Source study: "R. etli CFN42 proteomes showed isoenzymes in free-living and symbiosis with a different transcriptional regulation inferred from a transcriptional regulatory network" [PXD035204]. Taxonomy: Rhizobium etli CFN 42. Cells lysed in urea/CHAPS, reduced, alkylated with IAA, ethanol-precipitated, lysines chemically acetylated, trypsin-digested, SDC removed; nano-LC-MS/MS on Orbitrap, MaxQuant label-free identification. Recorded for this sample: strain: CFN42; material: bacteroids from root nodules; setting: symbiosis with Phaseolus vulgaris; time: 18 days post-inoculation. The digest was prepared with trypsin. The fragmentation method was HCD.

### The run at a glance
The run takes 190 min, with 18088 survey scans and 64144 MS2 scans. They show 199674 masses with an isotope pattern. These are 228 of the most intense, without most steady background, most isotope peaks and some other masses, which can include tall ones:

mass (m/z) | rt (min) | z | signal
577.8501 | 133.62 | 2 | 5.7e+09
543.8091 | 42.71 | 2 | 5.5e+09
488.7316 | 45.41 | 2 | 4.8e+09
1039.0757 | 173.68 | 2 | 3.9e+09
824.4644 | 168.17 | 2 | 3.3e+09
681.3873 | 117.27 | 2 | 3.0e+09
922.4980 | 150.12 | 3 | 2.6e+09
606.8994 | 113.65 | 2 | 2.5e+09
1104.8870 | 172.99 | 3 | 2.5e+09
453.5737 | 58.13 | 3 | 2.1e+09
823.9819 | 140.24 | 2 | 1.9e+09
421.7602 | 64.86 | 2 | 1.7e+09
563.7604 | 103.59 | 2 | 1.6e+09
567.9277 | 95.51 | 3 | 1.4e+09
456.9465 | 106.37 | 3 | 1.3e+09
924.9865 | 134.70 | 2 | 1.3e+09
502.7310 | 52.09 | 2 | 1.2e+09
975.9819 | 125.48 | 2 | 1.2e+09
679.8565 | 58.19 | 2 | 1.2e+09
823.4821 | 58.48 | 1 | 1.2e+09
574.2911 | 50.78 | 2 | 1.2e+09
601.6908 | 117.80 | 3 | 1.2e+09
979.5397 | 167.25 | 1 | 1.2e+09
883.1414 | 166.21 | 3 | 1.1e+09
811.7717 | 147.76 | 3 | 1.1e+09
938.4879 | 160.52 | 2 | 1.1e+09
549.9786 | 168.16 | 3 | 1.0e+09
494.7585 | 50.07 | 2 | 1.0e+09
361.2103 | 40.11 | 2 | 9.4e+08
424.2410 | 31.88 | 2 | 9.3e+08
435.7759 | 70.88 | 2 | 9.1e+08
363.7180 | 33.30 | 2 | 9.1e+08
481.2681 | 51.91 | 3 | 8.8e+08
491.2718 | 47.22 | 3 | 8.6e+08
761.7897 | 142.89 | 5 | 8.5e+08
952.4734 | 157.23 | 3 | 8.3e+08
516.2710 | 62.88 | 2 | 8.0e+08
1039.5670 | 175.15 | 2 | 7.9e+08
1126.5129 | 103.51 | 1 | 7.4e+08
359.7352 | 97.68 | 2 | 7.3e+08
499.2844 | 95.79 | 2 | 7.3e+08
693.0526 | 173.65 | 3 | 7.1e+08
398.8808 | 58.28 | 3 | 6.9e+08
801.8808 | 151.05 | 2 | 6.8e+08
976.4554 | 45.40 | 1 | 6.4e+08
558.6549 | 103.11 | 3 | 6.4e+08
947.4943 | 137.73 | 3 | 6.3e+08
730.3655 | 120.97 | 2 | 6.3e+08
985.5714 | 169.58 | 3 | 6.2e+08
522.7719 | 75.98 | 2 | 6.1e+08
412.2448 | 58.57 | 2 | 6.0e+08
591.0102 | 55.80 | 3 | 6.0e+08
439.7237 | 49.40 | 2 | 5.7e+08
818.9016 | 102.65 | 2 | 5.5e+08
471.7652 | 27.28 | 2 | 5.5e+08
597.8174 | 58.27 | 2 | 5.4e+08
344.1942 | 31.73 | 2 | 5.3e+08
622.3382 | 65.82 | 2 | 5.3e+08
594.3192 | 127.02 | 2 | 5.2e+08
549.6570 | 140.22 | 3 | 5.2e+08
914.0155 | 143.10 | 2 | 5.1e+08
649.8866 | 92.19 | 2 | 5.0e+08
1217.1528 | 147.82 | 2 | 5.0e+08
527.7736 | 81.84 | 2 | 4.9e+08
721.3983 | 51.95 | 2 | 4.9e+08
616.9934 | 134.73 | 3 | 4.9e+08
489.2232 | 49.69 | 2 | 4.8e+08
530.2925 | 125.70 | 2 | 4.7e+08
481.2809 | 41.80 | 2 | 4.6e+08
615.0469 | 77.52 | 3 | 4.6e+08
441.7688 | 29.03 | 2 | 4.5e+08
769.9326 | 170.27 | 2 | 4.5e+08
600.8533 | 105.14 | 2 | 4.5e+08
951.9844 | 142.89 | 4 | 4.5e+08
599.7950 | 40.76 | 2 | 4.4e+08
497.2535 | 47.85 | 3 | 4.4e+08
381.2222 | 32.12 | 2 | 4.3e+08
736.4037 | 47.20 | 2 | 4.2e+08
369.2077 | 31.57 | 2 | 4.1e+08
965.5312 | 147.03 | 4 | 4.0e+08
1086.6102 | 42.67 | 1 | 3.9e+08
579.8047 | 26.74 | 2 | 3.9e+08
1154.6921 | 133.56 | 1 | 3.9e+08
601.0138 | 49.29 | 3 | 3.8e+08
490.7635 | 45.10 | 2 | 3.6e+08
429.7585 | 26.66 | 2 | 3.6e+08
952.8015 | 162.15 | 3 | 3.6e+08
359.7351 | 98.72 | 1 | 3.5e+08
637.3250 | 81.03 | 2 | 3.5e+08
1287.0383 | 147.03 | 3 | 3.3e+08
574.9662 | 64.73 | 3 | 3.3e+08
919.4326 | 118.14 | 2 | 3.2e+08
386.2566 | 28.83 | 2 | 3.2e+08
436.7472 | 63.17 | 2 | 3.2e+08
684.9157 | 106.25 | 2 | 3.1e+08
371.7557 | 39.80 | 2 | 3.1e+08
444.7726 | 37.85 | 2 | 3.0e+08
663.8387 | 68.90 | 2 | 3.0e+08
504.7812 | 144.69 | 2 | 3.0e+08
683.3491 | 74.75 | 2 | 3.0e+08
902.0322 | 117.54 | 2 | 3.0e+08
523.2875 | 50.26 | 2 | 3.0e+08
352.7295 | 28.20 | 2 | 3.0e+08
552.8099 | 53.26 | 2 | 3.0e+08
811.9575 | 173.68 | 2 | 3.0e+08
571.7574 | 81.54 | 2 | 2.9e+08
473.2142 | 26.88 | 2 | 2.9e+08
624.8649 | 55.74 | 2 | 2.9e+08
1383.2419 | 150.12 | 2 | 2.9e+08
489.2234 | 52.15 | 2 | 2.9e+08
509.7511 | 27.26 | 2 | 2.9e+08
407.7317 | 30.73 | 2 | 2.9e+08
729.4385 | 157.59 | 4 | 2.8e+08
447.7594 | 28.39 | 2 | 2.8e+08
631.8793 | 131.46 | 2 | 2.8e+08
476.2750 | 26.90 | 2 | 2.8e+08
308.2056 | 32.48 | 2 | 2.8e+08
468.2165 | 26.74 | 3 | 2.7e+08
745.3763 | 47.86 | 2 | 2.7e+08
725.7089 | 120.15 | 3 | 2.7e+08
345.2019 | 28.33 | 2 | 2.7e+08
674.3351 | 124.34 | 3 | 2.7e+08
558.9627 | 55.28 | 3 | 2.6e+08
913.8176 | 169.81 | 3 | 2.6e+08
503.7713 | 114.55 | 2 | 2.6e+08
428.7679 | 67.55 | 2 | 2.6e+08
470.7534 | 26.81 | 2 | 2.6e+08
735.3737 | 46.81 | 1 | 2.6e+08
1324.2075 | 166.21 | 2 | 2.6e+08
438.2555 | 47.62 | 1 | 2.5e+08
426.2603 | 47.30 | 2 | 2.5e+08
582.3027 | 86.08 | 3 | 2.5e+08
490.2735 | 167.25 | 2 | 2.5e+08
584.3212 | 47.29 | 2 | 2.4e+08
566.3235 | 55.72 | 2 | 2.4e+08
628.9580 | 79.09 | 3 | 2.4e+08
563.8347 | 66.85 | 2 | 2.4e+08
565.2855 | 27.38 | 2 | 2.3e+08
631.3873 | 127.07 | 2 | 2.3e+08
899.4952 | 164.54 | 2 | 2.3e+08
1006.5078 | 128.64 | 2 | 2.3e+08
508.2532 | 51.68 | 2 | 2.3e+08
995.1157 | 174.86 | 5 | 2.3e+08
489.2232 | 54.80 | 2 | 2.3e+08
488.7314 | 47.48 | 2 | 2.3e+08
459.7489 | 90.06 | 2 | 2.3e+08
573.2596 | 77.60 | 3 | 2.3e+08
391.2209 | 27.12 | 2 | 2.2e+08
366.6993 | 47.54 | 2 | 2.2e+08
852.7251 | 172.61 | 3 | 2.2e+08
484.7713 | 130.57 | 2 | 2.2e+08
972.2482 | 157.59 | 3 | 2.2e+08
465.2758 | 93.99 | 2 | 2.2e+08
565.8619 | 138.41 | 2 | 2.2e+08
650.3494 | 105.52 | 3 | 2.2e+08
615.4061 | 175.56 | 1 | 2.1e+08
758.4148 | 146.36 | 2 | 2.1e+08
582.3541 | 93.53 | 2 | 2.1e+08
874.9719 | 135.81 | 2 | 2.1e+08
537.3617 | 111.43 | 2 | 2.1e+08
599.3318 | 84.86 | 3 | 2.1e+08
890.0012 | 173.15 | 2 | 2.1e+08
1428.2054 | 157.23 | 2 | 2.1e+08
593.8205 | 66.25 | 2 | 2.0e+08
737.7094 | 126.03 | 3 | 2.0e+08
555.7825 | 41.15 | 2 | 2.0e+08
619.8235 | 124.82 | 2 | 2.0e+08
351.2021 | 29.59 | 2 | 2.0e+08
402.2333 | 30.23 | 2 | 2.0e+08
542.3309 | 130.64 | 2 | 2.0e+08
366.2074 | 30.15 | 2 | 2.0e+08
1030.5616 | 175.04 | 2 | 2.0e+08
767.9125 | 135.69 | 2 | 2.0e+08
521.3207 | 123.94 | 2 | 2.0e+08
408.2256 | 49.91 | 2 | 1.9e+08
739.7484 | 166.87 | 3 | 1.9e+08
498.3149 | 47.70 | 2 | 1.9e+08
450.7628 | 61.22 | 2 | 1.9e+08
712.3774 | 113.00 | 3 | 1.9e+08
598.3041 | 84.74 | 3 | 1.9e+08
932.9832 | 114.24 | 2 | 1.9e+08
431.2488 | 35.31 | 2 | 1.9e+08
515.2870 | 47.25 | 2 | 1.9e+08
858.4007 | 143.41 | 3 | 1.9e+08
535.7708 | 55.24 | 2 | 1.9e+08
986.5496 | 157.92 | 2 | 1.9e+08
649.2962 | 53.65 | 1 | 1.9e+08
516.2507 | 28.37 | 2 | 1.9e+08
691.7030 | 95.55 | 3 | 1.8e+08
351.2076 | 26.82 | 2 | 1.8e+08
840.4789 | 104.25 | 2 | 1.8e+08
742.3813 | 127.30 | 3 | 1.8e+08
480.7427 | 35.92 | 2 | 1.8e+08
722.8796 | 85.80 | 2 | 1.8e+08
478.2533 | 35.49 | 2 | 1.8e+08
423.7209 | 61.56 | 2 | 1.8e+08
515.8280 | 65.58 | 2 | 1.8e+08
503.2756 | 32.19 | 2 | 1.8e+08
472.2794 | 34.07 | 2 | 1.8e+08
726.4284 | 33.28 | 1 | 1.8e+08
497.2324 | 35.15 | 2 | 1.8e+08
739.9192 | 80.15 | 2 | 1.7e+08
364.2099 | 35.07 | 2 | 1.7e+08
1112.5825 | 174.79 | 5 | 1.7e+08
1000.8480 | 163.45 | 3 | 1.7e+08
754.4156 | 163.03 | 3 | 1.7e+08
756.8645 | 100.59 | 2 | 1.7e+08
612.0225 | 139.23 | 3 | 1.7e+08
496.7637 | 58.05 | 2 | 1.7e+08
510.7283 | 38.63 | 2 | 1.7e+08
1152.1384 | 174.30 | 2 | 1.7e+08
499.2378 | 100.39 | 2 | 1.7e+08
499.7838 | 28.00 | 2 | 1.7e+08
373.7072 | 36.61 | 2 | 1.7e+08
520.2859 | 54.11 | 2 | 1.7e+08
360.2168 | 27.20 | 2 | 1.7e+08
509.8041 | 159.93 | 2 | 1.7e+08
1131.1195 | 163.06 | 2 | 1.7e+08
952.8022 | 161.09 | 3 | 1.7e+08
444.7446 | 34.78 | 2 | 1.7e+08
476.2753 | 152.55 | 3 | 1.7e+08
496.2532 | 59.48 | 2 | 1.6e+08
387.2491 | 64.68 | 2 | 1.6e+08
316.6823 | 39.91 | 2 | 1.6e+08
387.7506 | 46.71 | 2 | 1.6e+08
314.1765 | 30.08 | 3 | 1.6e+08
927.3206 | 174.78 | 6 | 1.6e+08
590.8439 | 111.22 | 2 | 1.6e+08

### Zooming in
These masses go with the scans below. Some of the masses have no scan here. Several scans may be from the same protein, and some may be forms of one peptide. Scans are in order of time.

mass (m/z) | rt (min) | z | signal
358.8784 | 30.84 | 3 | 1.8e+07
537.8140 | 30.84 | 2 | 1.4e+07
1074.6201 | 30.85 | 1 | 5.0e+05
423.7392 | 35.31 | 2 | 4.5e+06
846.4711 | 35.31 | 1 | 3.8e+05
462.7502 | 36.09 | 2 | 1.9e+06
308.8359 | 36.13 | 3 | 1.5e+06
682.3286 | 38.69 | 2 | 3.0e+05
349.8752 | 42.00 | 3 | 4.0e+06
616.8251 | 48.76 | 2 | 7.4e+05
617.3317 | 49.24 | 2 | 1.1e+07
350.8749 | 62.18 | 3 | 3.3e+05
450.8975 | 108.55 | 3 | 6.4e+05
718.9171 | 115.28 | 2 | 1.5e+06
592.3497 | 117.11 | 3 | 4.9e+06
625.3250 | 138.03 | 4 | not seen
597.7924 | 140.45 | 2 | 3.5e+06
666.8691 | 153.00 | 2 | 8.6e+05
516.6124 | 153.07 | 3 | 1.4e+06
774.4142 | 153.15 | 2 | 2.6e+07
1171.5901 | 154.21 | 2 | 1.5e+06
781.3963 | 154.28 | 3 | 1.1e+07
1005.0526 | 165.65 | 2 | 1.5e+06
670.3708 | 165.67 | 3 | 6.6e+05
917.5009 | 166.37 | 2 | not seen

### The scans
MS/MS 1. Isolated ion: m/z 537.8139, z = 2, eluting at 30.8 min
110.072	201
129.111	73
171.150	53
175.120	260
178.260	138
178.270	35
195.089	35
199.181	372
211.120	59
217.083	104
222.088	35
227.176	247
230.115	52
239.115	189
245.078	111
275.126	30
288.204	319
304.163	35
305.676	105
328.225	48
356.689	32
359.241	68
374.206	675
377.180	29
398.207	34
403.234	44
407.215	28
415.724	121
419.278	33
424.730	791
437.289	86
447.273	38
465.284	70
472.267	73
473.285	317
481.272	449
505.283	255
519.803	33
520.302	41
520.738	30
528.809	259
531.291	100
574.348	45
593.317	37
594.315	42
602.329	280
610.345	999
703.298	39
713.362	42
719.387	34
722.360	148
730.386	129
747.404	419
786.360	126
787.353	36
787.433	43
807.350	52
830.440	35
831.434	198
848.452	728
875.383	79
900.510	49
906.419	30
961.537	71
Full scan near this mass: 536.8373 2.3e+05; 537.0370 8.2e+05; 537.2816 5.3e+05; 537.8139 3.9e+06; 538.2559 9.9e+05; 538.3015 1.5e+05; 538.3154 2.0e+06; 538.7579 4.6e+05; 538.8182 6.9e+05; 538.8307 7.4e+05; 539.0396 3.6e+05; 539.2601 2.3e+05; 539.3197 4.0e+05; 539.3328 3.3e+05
Candidate peptides:
1) ILTHHNALR (99%)
Source protein: Adenylosuccinate synthetase (purA, Q2K4X9)
Ions assigned:
ion	m/z
immonium H	110.07
y1	175.12
a2	199.18
int. TH-CO	211.12
b2	227.18
int. TH	239.12
int. HH	275.13
y2	288.20
y5++	305.68
b3	328.23
y3	359.24
y6++	374.21
y7-H2O++	415.72
y7++	424.73
a4	437.29
b4-H2O	447.27
b4	465.28
y8-H2O++	472.27
y4	473.29
y8++	481.27
prec-H2O++	528.81
y5-NH3	593.32
y5	610.35
y6	747.40
y7-H2O	830.44
y7	848.45
b8	900.51
y8	961.54
Probably mixed in: DETQAQVER (2+), giving b2 245.08, y2 304.16, y3 403.23, y4 531.29, y5 602.33, y6 730.39, y7 831.43

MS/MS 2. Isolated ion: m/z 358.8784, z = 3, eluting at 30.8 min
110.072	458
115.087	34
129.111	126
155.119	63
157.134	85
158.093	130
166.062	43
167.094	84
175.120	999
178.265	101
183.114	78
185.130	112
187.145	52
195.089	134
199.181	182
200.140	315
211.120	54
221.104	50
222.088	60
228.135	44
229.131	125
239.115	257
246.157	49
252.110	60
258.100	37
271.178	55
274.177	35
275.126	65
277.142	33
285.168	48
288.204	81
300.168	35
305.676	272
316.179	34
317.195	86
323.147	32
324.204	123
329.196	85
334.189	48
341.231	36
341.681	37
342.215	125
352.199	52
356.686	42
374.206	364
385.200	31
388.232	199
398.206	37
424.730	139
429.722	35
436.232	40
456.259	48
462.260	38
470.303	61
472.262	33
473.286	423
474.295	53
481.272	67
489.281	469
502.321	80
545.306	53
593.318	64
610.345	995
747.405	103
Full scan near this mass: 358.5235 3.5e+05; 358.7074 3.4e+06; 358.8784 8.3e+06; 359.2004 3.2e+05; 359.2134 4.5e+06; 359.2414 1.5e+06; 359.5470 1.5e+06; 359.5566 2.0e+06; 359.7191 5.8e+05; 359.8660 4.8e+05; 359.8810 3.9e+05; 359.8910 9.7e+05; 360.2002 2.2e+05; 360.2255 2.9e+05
The same neutral mass as scan 1, at another charge and at about the same time. The peaks in common include scan 1's y2, y4, y5, y5++, y6, y6++, y7++ and y8++.
Candidate peptides:
1) ILTHHNALR (99%)
Source protein: Adenylosuccinate synthetase (purA, Q2K4X9)
Ions assigned:
ion	m/z
immonium H	110.07
int. AL-CO	157.13
y1-NH3	158.09
y1	175.12
int. AL	185.13
a2	199.18
int. TH-CO	211.12
int. TH-H2O	221.10
int. TH	239.12
int. HN	252.11
y2-NH3	271.18
int. HH	275.13
y2	288.20
y5++	305.68
int. HNA	323.15
int. LTH-H2O	334.19
y3-H2O	341.23
y3-NH3	342.22
int. LTH	352.20
y6++	374.21
y7++	424.73
int. HNAL	436.23
y4-NH3	456.26
y8-H2O++	472.26
y4	473.29
y8++	481.27
y5-NH3	593.32
y5	610.35
y6	747.41

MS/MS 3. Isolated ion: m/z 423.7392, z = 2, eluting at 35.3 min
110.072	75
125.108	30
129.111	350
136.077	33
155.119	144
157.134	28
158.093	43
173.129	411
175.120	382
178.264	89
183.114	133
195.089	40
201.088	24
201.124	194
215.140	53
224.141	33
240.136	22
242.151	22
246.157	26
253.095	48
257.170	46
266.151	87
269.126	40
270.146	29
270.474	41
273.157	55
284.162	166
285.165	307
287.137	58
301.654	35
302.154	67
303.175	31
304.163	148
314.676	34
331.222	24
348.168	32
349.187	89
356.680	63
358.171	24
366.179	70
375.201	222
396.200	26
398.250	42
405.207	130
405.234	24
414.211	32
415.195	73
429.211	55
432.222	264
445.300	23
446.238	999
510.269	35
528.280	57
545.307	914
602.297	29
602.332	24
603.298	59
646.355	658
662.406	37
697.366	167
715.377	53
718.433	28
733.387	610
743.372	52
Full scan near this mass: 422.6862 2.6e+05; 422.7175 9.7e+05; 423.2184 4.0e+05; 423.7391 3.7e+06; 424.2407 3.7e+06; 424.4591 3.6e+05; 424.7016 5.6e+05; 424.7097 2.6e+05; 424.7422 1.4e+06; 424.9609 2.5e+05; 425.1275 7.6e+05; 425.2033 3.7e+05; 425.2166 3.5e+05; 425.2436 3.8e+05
Candidate peptides:
1) LSTVAAER (99%)
Source protein: Putative pre-16S rRNA nuclease (RHE_CH01852, Q2K942) (or a close relative)
Ions assigned:
ion	m/z
y1-NH3	158.09
a2	173.13
y1	175.12
b2-H2O	183.11
int. AE	201.09
b2	201.12
int. VAA	242.15
y5++	273.16
b3-H2O	284.16
y2-NH3	287.14
y2	304.16
y6-H2O++	314.68
y3-NH3	358.17
y3	375.20
y4-NH3	429.21
y4	446.24
y5-NH3	528.28
y5	545.31
y6	646.36
y7-H2O	715.38
y7	733.39

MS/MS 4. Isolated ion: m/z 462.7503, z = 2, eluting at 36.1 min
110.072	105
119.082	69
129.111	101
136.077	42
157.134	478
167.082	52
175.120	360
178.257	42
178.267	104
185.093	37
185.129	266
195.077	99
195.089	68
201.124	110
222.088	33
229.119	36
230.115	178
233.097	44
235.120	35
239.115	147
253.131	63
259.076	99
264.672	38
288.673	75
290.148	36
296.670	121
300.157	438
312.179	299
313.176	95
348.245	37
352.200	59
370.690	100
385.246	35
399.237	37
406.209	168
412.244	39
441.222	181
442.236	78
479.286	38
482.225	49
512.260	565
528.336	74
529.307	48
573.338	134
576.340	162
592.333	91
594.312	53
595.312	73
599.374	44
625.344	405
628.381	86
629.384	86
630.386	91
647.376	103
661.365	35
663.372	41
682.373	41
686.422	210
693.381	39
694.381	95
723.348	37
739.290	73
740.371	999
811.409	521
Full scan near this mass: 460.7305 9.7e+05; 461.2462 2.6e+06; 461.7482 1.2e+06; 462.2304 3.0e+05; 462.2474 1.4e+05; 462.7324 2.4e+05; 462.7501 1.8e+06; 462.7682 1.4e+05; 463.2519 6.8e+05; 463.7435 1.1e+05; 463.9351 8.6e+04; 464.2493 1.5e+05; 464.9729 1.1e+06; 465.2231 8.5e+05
Candidate peptides:
1) LADLAEHR (99%)
Source protein: Probable transcriptional regulator protein, LysR family (RHE_PE00225, Q2K0L3)
Ions assigned:
ion	m/z
immonium H	110.07
a2	157.13
y1	175.12
b2	185.13
int. DL-CO	201.12
int. DL	229.12
b3	300.16
y2	312.18
y5++	313.18
y6++	370.69
y7++	406.21
y3	441.22
y4	512.26
b6-H2O	595.31
y5	625.34
y6-NH3	723.35
y6	740.37
y7	811.41

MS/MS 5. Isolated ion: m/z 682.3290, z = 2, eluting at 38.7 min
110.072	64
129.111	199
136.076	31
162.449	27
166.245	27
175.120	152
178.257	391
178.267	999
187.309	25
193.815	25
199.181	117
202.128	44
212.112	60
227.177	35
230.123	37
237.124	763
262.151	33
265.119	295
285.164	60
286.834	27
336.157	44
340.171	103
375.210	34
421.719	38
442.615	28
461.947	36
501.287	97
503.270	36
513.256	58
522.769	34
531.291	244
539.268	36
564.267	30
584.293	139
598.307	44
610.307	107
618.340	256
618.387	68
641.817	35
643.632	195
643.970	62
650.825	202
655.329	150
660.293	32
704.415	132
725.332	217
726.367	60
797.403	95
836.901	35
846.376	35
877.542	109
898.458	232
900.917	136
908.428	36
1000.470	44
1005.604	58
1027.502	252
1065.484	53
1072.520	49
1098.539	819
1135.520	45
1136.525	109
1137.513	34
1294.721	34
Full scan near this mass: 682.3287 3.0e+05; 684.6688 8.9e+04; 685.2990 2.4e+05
Candidate peptides: none found

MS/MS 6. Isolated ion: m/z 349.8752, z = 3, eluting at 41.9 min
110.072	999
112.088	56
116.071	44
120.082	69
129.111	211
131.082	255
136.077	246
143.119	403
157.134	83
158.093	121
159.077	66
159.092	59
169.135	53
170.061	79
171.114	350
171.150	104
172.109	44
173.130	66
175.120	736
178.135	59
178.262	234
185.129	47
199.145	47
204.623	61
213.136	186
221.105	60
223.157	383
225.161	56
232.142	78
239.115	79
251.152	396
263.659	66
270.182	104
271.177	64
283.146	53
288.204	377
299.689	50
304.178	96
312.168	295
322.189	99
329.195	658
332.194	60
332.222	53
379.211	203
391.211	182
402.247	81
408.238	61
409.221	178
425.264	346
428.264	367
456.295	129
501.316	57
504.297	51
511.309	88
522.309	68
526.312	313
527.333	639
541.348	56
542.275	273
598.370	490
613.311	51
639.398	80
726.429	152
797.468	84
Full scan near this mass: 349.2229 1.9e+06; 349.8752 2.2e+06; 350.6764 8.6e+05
Candidate peptides:
1) HLASLTHIR (99%)
Source protein: Probable transcriptional regulator protein, LysR family (RHE_PE00225, Q2K0L3)
Ions assigned:
ion	m/z
immonium H	110.07
immonium R-NH3	112.09
int. AS-CO	131.08
int. LA-CO	157.13
y1-NH3	158.09
int. AS	159.08
y1	175.12
int. LA	185.13
y3-NH3++	204.62
y3++	213.14
int. TH-H2O	221.11
a2	223.16
int. TH	239.12
b2	251.15
y4++	263.66
y2-NH3	271.18
y2	288.20
b3-H2O	304.18
b3	322.19
b4-H2O	391.21
y3-NH3	408.24
b4	409.22
y3	425.26
b5-H2O	504.30
b5	522.31
y4	526.31
y5	639.40
y6	726.43
y7	797.47

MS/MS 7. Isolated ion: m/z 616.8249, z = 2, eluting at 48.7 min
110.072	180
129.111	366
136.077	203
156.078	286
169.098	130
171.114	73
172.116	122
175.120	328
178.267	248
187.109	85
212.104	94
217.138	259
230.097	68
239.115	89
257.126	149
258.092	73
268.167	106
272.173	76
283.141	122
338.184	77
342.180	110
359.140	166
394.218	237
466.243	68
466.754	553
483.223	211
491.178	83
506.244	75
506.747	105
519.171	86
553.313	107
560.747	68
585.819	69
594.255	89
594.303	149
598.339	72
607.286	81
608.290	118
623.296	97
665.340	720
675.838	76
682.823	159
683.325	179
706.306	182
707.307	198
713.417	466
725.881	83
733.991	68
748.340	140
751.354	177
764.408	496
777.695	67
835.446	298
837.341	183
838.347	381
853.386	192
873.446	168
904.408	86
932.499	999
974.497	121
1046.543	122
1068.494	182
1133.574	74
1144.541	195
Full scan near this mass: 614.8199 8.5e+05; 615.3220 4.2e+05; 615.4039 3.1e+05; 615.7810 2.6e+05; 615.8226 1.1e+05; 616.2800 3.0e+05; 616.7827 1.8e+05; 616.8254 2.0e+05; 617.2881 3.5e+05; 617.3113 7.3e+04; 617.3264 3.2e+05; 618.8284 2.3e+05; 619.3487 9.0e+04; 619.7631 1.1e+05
Candidate peptides:
1) VSNPAVAQQYR (99%)
Source protein: ATP-dependent RNA/DNA helicase protein (lhr, Q2KCR9)
Ions assigned:
ion	m/z
immonium Y	136.08
b2-H2O	169.10
y1	175.12
b2	187.11
int. PAV	268.17
b3-H2O	283.14
y2	338.18
y3	466.24
y8++	466.75
y4	594.30
y5	665.34
y6	764.41
y7	835.45
y8	932.50
y9	1046.54
y10	1133.57

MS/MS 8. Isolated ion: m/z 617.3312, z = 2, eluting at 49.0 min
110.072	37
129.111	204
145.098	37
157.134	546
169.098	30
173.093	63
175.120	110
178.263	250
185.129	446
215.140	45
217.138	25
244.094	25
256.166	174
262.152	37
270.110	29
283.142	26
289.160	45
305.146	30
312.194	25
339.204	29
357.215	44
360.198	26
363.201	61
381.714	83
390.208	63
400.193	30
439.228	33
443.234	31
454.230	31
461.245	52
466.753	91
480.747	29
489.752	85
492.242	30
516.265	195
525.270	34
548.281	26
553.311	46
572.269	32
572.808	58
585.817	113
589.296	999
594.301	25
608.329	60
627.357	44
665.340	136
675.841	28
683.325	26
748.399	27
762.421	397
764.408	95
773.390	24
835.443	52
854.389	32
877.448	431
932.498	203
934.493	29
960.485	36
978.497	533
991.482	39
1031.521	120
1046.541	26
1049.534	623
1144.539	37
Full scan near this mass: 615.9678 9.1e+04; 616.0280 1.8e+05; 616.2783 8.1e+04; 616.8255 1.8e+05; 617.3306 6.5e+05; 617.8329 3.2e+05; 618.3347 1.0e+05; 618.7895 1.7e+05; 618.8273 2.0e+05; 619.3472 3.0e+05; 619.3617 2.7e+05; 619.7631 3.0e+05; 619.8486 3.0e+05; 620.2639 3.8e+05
Candidate peptides:
1) VSNPAVAQQYR via the M+1 peak (90%)
Source protein: ATP-dependent RNA/DNA helicase protein (lhr, Q2KCR9)
Ions assigned:
ion	m/z
b2-H2O	169.10
y1	175.12
b3-H2O	283.14
y8++	466.75
y4	594.30
y5	665.34
y6	764.41
y7	835.44
b9-H2O	877.45
y8	932.50
y9	1046.54

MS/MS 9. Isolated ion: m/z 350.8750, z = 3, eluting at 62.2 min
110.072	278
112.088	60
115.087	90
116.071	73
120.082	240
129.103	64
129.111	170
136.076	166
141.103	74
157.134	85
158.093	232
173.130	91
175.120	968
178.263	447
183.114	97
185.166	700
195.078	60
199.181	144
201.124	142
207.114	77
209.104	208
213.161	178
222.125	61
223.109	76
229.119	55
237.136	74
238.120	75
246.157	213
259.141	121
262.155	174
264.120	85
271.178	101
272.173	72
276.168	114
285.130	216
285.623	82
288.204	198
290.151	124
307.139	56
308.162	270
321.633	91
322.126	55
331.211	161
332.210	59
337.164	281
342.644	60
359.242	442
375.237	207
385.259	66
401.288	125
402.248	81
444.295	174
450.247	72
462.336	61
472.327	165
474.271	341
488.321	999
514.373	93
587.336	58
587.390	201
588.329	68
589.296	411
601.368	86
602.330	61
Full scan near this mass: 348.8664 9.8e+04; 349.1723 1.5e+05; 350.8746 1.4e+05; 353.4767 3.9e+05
Candidate peptides:
1) AHQLELLAR (99%)
Source protein: ATP-dependent RNA/DNA helicase protein (lhr, Q2KCR9)
Ions assigned:
ion	m/z
immonium H	110.07
immonium R-NH3	112.09
y1-NH3	158.09
y1	175.12
b2	209.10
y2	246.16
b5++	290.15
b3	337.16
y3	359.24
b4	450.25
y4	472.33
y5	601.37

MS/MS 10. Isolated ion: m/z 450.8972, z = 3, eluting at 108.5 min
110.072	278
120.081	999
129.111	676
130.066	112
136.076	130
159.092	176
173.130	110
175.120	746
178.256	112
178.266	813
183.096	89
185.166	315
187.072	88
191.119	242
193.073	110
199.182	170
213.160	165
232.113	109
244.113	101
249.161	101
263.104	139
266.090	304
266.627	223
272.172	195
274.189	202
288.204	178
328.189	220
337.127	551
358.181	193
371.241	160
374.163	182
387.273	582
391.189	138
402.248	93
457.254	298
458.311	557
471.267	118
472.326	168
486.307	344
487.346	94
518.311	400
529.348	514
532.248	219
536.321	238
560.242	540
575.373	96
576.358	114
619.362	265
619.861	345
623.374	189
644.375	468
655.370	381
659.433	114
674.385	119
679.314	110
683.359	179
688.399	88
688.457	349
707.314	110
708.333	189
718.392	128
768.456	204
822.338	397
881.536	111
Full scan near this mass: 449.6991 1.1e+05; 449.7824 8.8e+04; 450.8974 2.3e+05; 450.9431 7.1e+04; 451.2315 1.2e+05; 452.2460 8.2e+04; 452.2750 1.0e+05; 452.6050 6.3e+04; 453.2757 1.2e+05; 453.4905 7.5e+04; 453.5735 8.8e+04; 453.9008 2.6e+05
Candidate peptides:
1) RC[+57.0215]GWFDAALVR (99%)
Source protein: Adenylosuccinate synthetase (purA, Q2K4X9)
Ions assigned:
ion	m/z
immonium F	120.08
immonium W	159.09
y1	175.12
y2	274.19
b3	374.16
y3	387.27
y4	458.31
y5	529.35
a4	532.25
b4	560.24
y6	644.38
a5	679.31
b5	707.31
b6	822.34

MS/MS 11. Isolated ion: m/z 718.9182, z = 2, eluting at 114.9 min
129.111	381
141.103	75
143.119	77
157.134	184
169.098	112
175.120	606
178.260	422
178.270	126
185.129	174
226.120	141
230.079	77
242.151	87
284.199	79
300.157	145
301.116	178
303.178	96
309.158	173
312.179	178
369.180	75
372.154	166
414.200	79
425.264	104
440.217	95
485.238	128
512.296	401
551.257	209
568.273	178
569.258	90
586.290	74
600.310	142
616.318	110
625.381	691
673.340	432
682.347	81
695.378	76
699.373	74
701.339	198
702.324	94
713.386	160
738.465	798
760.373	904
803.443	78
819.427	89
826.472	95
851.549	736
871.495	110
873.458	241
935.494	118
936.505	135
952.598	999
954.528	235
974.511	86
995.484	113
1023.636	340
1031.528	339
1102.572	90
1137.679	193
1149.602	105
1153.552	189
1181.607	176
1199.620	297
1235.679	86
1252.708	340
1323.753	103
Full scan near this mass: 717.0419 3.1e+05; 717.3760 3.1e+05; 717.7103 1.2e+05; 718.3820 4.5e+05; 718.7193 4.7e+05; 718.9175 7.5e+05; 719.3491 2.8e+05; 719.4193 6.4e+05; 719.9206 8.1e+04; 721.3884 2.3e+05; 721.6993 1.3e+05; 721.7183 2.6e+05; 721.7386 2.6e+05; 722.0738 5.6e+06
Candidate peptides:
1) IADNATLILSLHR (99%)
Source protein: Adenylosuccinate synthetase (purA, Q2K4X9)
Ions assigned:
ion	m/z
a2	157.13
y1	175.12
b2	185.13
int. DN	230.08
b3	300.16
int. ADN	301.12
y2	312.18
int. ADNA	372.15
b4	414.20
y3	425.26
b5	485.24
y4	512.30
b6-H2O	568.27
b6-NH3	569.26
b6	586.29
y5	625.38
b7-NH3	682.35
b7	699.37
y6	738.47
y7	851.55
y8	952.60
y9	1023.64
y10	1137.68
y11-NH3	1235.68
y11	1252.71
y12	1323.75

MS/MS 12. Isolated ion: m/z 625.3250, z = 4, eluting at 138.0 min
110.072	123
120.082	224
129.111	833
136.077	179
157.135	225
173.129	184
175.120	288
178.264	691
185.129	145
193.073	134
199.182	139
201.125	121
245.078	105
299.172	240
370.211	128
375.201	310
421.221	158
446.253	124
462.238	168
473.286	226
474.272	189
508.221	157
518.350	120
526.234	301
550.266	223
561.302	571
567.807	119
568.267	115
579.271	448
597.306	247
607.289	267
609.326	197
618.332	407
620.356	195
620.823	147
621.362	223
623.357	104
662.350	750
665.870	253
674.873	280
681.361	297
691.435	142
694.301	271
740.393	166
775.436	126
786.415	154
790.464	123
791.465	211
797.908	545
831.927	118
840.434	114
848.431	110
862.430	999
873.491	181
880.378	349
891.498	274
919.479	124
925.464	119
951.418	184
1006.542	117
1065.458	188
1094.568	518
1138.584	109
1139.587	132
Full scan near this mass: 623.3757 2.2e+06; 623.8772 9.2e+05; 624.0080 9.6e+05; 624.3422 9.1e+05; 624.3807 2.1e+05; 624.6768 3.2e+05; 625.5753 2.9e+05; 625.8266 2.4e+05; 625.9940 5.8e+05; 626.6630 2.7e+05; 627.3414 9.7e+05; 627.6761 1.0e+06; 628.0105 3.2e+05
Candidate peptides:
1) RGLGVAEVSHQTIMDELTSVAER (99%)
Source protein: Adenylosuccinate synthetase (purA, Q2K4X9)
Ions assigned:
ion	m/z
immonium H	110.07
y1	175.12
int. DE	245.08
y3	375.20
y4	474.27
y5	561.30
b11++	567.81
b12-H2O++	609.33
b12++	618.33
prec-H2O++++	620.82
y6	662.35
b13-H2O++	665.87
b13++	674.87
b14++	740.39
y7	775.44
b15++	797.91
b16++	862.43
b10	1006.54

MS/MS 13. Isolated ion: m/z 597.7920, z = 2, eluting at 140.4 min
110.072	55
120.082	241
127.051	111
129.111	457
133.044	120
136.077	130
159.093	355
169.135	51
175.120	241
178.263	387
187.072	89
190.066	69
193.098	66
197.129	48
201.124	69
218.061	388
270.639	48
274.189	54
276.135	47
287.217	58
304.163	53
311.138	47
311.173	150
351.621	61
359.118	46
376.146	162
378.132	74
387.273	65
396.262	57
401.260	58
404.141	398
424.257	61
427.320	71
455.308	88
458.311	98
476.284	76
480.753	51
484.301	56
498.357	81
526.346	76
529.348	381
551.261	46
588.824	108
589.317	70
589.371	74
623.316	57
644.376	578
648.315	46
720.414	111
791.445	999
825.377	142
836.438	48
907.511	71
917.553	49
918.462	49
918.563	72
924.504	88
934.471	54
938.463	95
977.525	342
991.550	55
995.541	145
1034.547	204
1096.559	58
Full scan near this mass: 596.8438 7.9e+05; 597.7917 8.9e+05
Against scan 10, this peptide measures about 156.10 Da lighter. Recurring here: that scan's y1, y2, y3, y4, y5 and y6. Shifted by that mass: scan 10's b3 to 218.06 (b2 here), b4 to 404.14 (b3 here).
Candidate peptides:
1) C[+57.0215]GWFDAALVR (99%)
Source protein: Adenylosuccinate synthetase (purA, Q2K4X9)
Ions assigned:
ion	m/z
immonium F	120.08
a1	133.04
immonium W	159.09
y1	175.12
int. DA	187.07
a2	190.07
b2	218.06
y2	274.19
a3	376.15
y3	387.27
b3	404.14
y4	458.31
y8-NH3++	480.75
y5	529.35
y6	644.38
y7	791.45
y8	977.53
y9	1034.55

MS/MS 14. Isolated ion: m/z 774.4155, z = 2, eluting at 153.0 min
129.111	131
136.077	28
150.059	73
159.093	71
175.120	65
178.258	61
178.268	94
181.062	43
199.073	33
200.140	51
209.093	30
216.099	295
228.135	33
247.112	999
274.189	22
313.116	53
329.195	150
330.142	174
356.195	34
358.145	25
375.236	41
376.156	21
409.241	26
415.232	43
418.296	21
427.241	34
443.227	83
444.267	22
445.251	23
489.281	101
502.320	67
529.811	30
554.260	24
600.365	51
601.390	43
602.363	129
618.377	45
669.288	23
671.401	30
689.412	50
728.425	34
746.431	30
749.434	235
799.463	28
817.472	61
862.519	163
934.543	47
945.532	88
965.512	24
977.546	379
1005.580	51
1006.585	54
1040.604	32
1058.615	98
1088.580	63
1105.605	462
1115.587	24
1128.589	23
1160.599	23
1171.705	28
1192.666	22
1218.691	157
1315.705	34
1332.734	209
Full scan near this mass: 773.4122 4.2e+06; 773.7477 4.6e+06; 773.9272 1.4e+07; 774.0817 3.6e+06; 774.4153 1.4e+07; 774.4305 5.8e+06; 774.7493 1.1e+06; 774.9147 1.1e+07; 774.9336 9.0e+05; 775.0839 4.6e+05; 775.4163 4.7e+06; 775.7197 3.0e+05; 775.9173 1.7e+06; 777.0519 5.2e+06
Candidate peptides:
1) SQNLQDLFLNTVR (99%)
Source protein: RNA-binding protein Hfq (hfq, Q2K8U6)
Ions assigned:
ion	m/z
y1	175.12
b2-NH3	199.07
int. NL-CO	200.14
b2	216.10
int. NL	228.14
y2	274.19
b3-NH3	313.12
b3	330.14
int. QNL	356.20
y3	375.24
a4	415.23
b4	443.23
y4	489.28
b5-NH3	554.26
y5	602.36
b6-NH3	669.29
y6	749.43
y7	862.52
y8	977.55
y9-NH3	1088.58
y9	1105.61
y10	1218.69
y11-NH3	1315.71
y11	1332.73

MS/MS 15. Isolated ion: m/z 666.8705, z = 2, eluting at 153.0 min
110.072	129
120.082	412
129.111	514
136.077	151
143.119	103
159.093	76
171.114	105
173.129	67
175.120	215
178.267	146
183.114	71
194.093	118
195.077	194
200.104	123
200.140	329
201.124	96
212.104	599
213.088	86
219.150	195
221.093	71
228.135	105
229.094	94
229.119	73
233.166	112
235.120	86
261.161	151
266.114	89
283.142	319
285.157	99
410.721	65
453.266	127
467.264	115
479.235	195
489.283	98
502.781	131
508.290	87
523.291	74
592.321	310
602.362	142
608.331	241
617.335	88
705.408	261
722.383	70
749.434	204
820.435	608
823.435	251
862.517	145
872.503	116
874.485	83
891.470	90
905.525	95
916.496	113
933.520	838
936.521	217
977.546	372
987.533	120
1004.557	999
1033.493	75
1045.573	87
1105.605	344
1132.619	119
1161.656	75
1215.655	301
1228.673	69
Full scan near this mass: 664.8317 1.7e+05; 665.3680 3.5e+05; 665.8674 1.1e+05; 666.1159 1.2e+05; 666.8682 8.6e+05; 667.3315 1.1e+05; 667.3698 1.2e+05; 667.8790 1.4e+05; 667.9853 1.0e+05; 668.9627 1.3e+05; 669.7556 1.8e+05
Against scan 14, the neutral mass is about 215.09 Da lighter. The peaks in common include that scan's y1, y4, y5, y6, y7, y8 and y9. Moved by the same mass: scan 14's b4 to 228.14 (b2 here).
Candidate peptides:
1) NLQDLFLNTVR (99%)
Source protein: RNA-binding protein Hfq (hfq, Q2K8U6)
Ions assigned:
ion	m/z
immonium F	120.08
y1	175.12
a2	200.14
b2	228.14
y4	489.28
y5	602.36
y6	749.43
y7	862.52
y8	977.55
y9	1105.61

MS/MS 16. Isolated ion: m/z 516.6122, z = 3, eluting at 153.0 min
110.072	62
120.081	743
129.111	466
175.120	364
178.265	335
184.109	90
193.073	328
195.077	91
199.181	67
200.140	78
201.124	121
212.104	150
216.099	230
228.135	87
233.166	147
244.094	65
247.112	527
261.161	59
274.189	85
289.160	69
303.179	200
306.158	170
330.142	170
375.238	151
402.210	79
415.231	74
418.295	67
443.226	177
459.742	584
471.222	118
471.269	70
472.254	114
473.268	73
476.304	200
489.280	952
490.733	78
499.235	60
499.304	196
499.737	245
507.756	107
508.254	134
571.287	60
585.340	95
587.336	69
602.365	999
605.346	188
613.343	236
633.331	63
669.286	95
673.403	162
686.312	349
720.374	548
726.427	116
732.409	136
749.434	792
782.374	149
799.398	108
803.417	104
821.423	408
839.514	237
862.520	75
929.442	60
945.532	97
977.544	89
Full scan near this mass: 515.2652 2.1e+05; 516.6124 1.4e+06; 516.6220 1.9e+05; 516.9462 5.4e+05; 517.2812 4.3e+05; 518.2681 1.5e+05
The same neutral mass as scan 14, at another charge and at about the same time. Recurring here: scan 14's y1, y2, y3, y4, y5, y6, y7 and y8.
Candidate peptides:
1) SQNLQDLFLNTVR (99%)
Source protein: RNA-binding protein Hfq (hfq, Q2K8U6)
Ions assigned:
ion	m/z
immonium F	120.08
y1	175.12
int. NL-CO	200.14
int. TV	201.12
b2	216.10
int. NL	228.14
int. LF-CO	233.17
int. QD	244.09
int. LF	261.16
y2	274.19
b3	330.14
y3	375.24
a4	415.23
b4	443.23
int. NLQD	471.22
y4-H2O	471.27
y4-NH3	472.25
y4	489.28
b5	571.29
y5-NH3	585.34
y5	602.37
b6-NH3	669.29
b6	686.31
y6-NH3	732.41
y6	749.43
b7-NH3	782.37
b7	799.40
y7	862.52
b8-NH3	929.44
y8	977.54

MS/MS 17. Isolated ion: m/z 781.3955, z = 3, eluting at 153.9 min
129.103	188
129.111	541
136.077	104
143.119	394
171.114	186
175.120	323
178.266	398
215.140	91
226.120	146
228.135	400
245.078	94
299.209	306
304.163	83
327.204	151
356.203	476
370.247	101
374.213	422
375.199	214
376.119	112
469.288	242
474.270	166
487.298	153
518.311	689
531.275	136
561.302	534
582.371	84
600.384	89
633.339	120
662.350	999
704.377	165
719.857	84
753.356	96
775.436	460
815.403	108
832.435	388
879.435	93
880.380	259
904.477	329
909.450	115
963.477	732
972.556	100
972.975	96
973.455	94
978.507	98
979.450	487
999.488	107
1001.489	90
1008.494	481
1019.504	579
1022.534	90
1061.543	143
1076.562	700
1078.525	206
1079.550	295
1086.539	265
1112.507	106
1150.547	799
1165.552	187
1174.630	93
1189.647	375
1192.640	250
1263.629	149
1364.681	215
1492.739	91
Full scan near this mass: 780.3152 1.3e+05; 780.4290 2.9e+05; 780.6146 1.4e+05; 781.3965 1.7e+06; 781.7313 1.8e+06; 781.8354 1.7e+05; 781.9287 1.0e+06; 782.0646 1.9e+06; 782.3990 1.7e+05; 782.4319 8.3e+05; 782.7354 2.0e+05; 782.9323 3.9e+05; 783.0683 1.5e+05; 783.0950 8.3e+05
Relative to scan 12, this peptide measures about 156.11 Da lighter. Recurring here: scan 12's y1, y3, y4, y5, y6 and y7. Moved by the same mass, divided by the ion's charge: scan 12's b15++ to 719.86 (b14++ here).
Candidate peptides:
1) GLGVAEVSHQTIMDELTSVAER (99%)
Source protein: Adenylosuccinate synthetase (purA, Q2K4X9)
Ions assigned:
ion	m/z
a2	143.12
b2	171.11
y1	175.12
int. TI	215.14
b3	228.14
int. DE	245.08
a4	299.21
y2	304.16
b4	327.20
y3	375.20
int. MDE	376.12
y4	474.27
b11-H2O++	531.28
y5	561.30
y6	662.35
b14++	719.86
y7	775.44
y14++	815.40
b9-H2O	832.44
y8	904.48
y17++	972.98
b10	978.51
y18-H2O++	999.49
y9-H2O	1001.49
y18++	1008.49
y9	1019.50
b11-H2O	1061.54
b11	1079.55
y20++	1086.54
y10	1150.55
b12-H2O	1174.63
b12	1192.64
y11	1263.63
y12	1364.68
y13	1492.74

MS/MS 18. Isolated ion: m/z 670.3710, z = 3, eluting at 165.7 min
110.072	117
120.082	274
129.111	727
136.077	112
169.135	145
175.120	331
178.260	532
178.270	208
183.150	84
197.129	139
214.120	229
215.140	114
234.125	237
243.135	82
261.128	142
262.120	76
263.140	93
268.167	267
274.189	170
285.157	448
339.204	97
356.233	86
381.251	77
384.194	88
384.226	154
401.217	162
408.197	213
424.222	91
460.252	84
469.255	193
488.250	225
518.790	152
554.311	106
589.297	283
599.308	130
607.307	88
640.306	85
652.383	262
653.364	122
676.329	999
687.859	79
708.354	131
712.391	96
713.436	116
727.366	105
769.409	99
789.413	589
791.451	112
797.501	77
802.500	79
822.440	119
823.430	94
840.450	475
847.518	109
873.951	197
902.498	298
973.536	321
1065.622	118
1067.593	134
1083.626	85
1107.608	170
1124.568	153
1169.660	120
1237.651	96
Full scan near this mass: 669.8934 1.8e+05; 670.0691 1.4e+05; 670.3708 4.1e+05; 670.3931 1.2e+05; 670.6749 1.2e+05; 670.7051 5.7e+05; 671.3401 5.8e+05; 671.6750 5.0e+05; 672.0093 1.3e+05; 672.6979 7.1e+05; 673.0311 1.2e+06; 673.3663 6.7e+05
Candidate peptides:
1) QVEELIGAPVALLSTSPER (99%)
Source protein: Adenylosuccinate synthetase (purA, Q2K4X9)
Ions assigned:
ion	m/z
y1	175.12
int. APV	268.17
int. IGAP	339.20
int. PVAL	381.25
y3-NH3	384.19
y3	401.22
y4	488.25
y5	589.30
b5	599.31
y6	676.33
b6	712.39
b7	769.41
y7	789.41
b8-H2O	822.44
b8-NH3	823.43
b8	840.45
y8	902.50
y9	973.54
b11	1107.61
y11	1169.66

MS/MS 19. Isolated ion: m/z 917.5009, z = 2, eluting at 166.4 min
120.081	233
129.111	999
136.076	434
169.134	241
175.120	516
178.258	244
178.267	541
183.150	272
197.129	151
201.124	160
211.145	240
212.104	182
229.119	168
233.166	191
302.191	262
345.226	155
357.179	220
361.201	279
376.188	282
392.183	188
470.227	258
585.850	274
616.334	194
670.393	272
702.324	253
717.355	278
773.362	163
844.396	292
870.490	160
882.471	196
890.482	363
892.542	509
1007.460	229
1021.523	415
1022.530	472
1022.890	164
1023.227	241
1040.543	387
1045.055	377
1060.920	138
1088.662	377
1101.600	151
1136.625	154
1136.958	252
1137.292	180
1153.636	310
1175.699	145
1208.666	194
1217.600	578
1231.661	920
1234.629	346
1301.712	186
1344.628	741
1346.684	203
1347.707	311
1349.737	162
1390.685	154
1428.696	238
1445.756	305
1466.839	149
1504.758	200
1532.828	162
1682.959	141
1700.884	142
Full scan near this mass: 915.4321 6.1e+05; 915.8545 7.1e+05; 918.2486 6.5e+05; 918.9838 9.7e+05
Candidate peptides: no reliable match

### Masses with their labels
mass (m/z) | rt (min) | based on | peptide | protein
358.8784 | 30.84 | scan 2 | ILTHHNALR | purA
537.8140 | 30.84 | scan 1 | ILTHHNALR | purA
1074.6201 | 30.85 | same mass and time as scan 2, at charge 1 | ILTHHNALR | purA
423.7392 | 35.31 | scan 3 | LSTVAAER | RHE_CH01852 (or a close relative)
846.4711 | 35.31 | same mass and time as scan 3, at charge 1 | LSTVAAER | RHE_CH01852 (or a close relative)
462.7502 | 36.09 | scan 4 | LADLAEHR | Probable transcriptional regulator protein, LysR family (Q2K0L3)
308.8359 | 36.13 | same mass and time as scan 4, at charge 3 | LADLAEHR | Probable transcriptional regulator protein, LysR family (Q2K0L3)
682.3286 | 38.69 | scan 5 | unlabelled | -
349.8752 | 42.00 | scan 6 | HLASLTHIR | Probable transcriptional regulator protein, LysR family (Q2K0L3)
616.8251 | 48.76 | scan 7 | VSNPAVAQQYR | lhr
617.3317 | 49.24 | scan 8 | VSNPAVAQQYR via the M+1 peak | lhr
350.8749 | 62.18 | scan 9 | AHQLELLAR | lhr
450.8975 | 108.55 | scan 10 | RC[+57.0215]GWFDAALVR | purA
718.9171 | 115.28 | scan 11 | IADNATLILSLHR | purA
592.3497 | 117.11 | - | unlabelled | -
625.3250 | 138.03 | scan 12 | RGLGVAEVSHQTIMDELTSVAER | purA
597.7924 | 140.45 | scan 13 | C[+57.0215]GWFDAALVR | purA
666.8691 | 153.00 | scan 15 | NLQDLFLNTVR | hfq
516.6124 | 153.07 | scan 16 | SQNLQDLFLNTVR | hfq
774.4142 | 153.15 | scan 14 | SQNLQDLFLNTVR | hfq
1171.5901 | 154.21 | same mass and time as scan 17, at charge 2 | GLGVAEVSHQTIMDELTSVAER | purA
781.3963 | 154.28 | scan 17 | GLGVAEVSHQTIMDELTSVAER | purA
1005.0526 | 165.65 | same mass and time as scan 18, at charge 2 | QVEELIGAPVALLSTSPER | purA
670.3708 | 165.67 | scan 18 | QVEELIGAPVALLSTSPER | purA
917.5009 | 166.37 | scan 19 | unlabelled | -

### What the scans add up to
- Scans 1, 2, 10, 11, 12, 13, 17 and 18: 7 peptides of Adenylosuccinate synthetase (purA, Q2K4X9). These scans cover residues 100-112, 167-198, 308-318 and 402-420 of its 432 residues.
- Scans 4 and 6: 2 peptides of Probable transcriptional regulator protein, LysR family (RHE_PE00225, Q2K0L3). These scans cover residues 79-87 and 191-198 of its 332 residues.
- Scans 7, 8 and 9: 2 peptides of ATP-dependent RNA/DNA helicase protein (lhr, Q2KCR9). These scans cover residues 29-37 and 477-487 of its 836 residues.
- Scans 14, 15 and 16: 2 peptides of RNA-binding protein Hfq (hfq, Q2K8U6). These scans cover residues 5-17 of its 80 residues.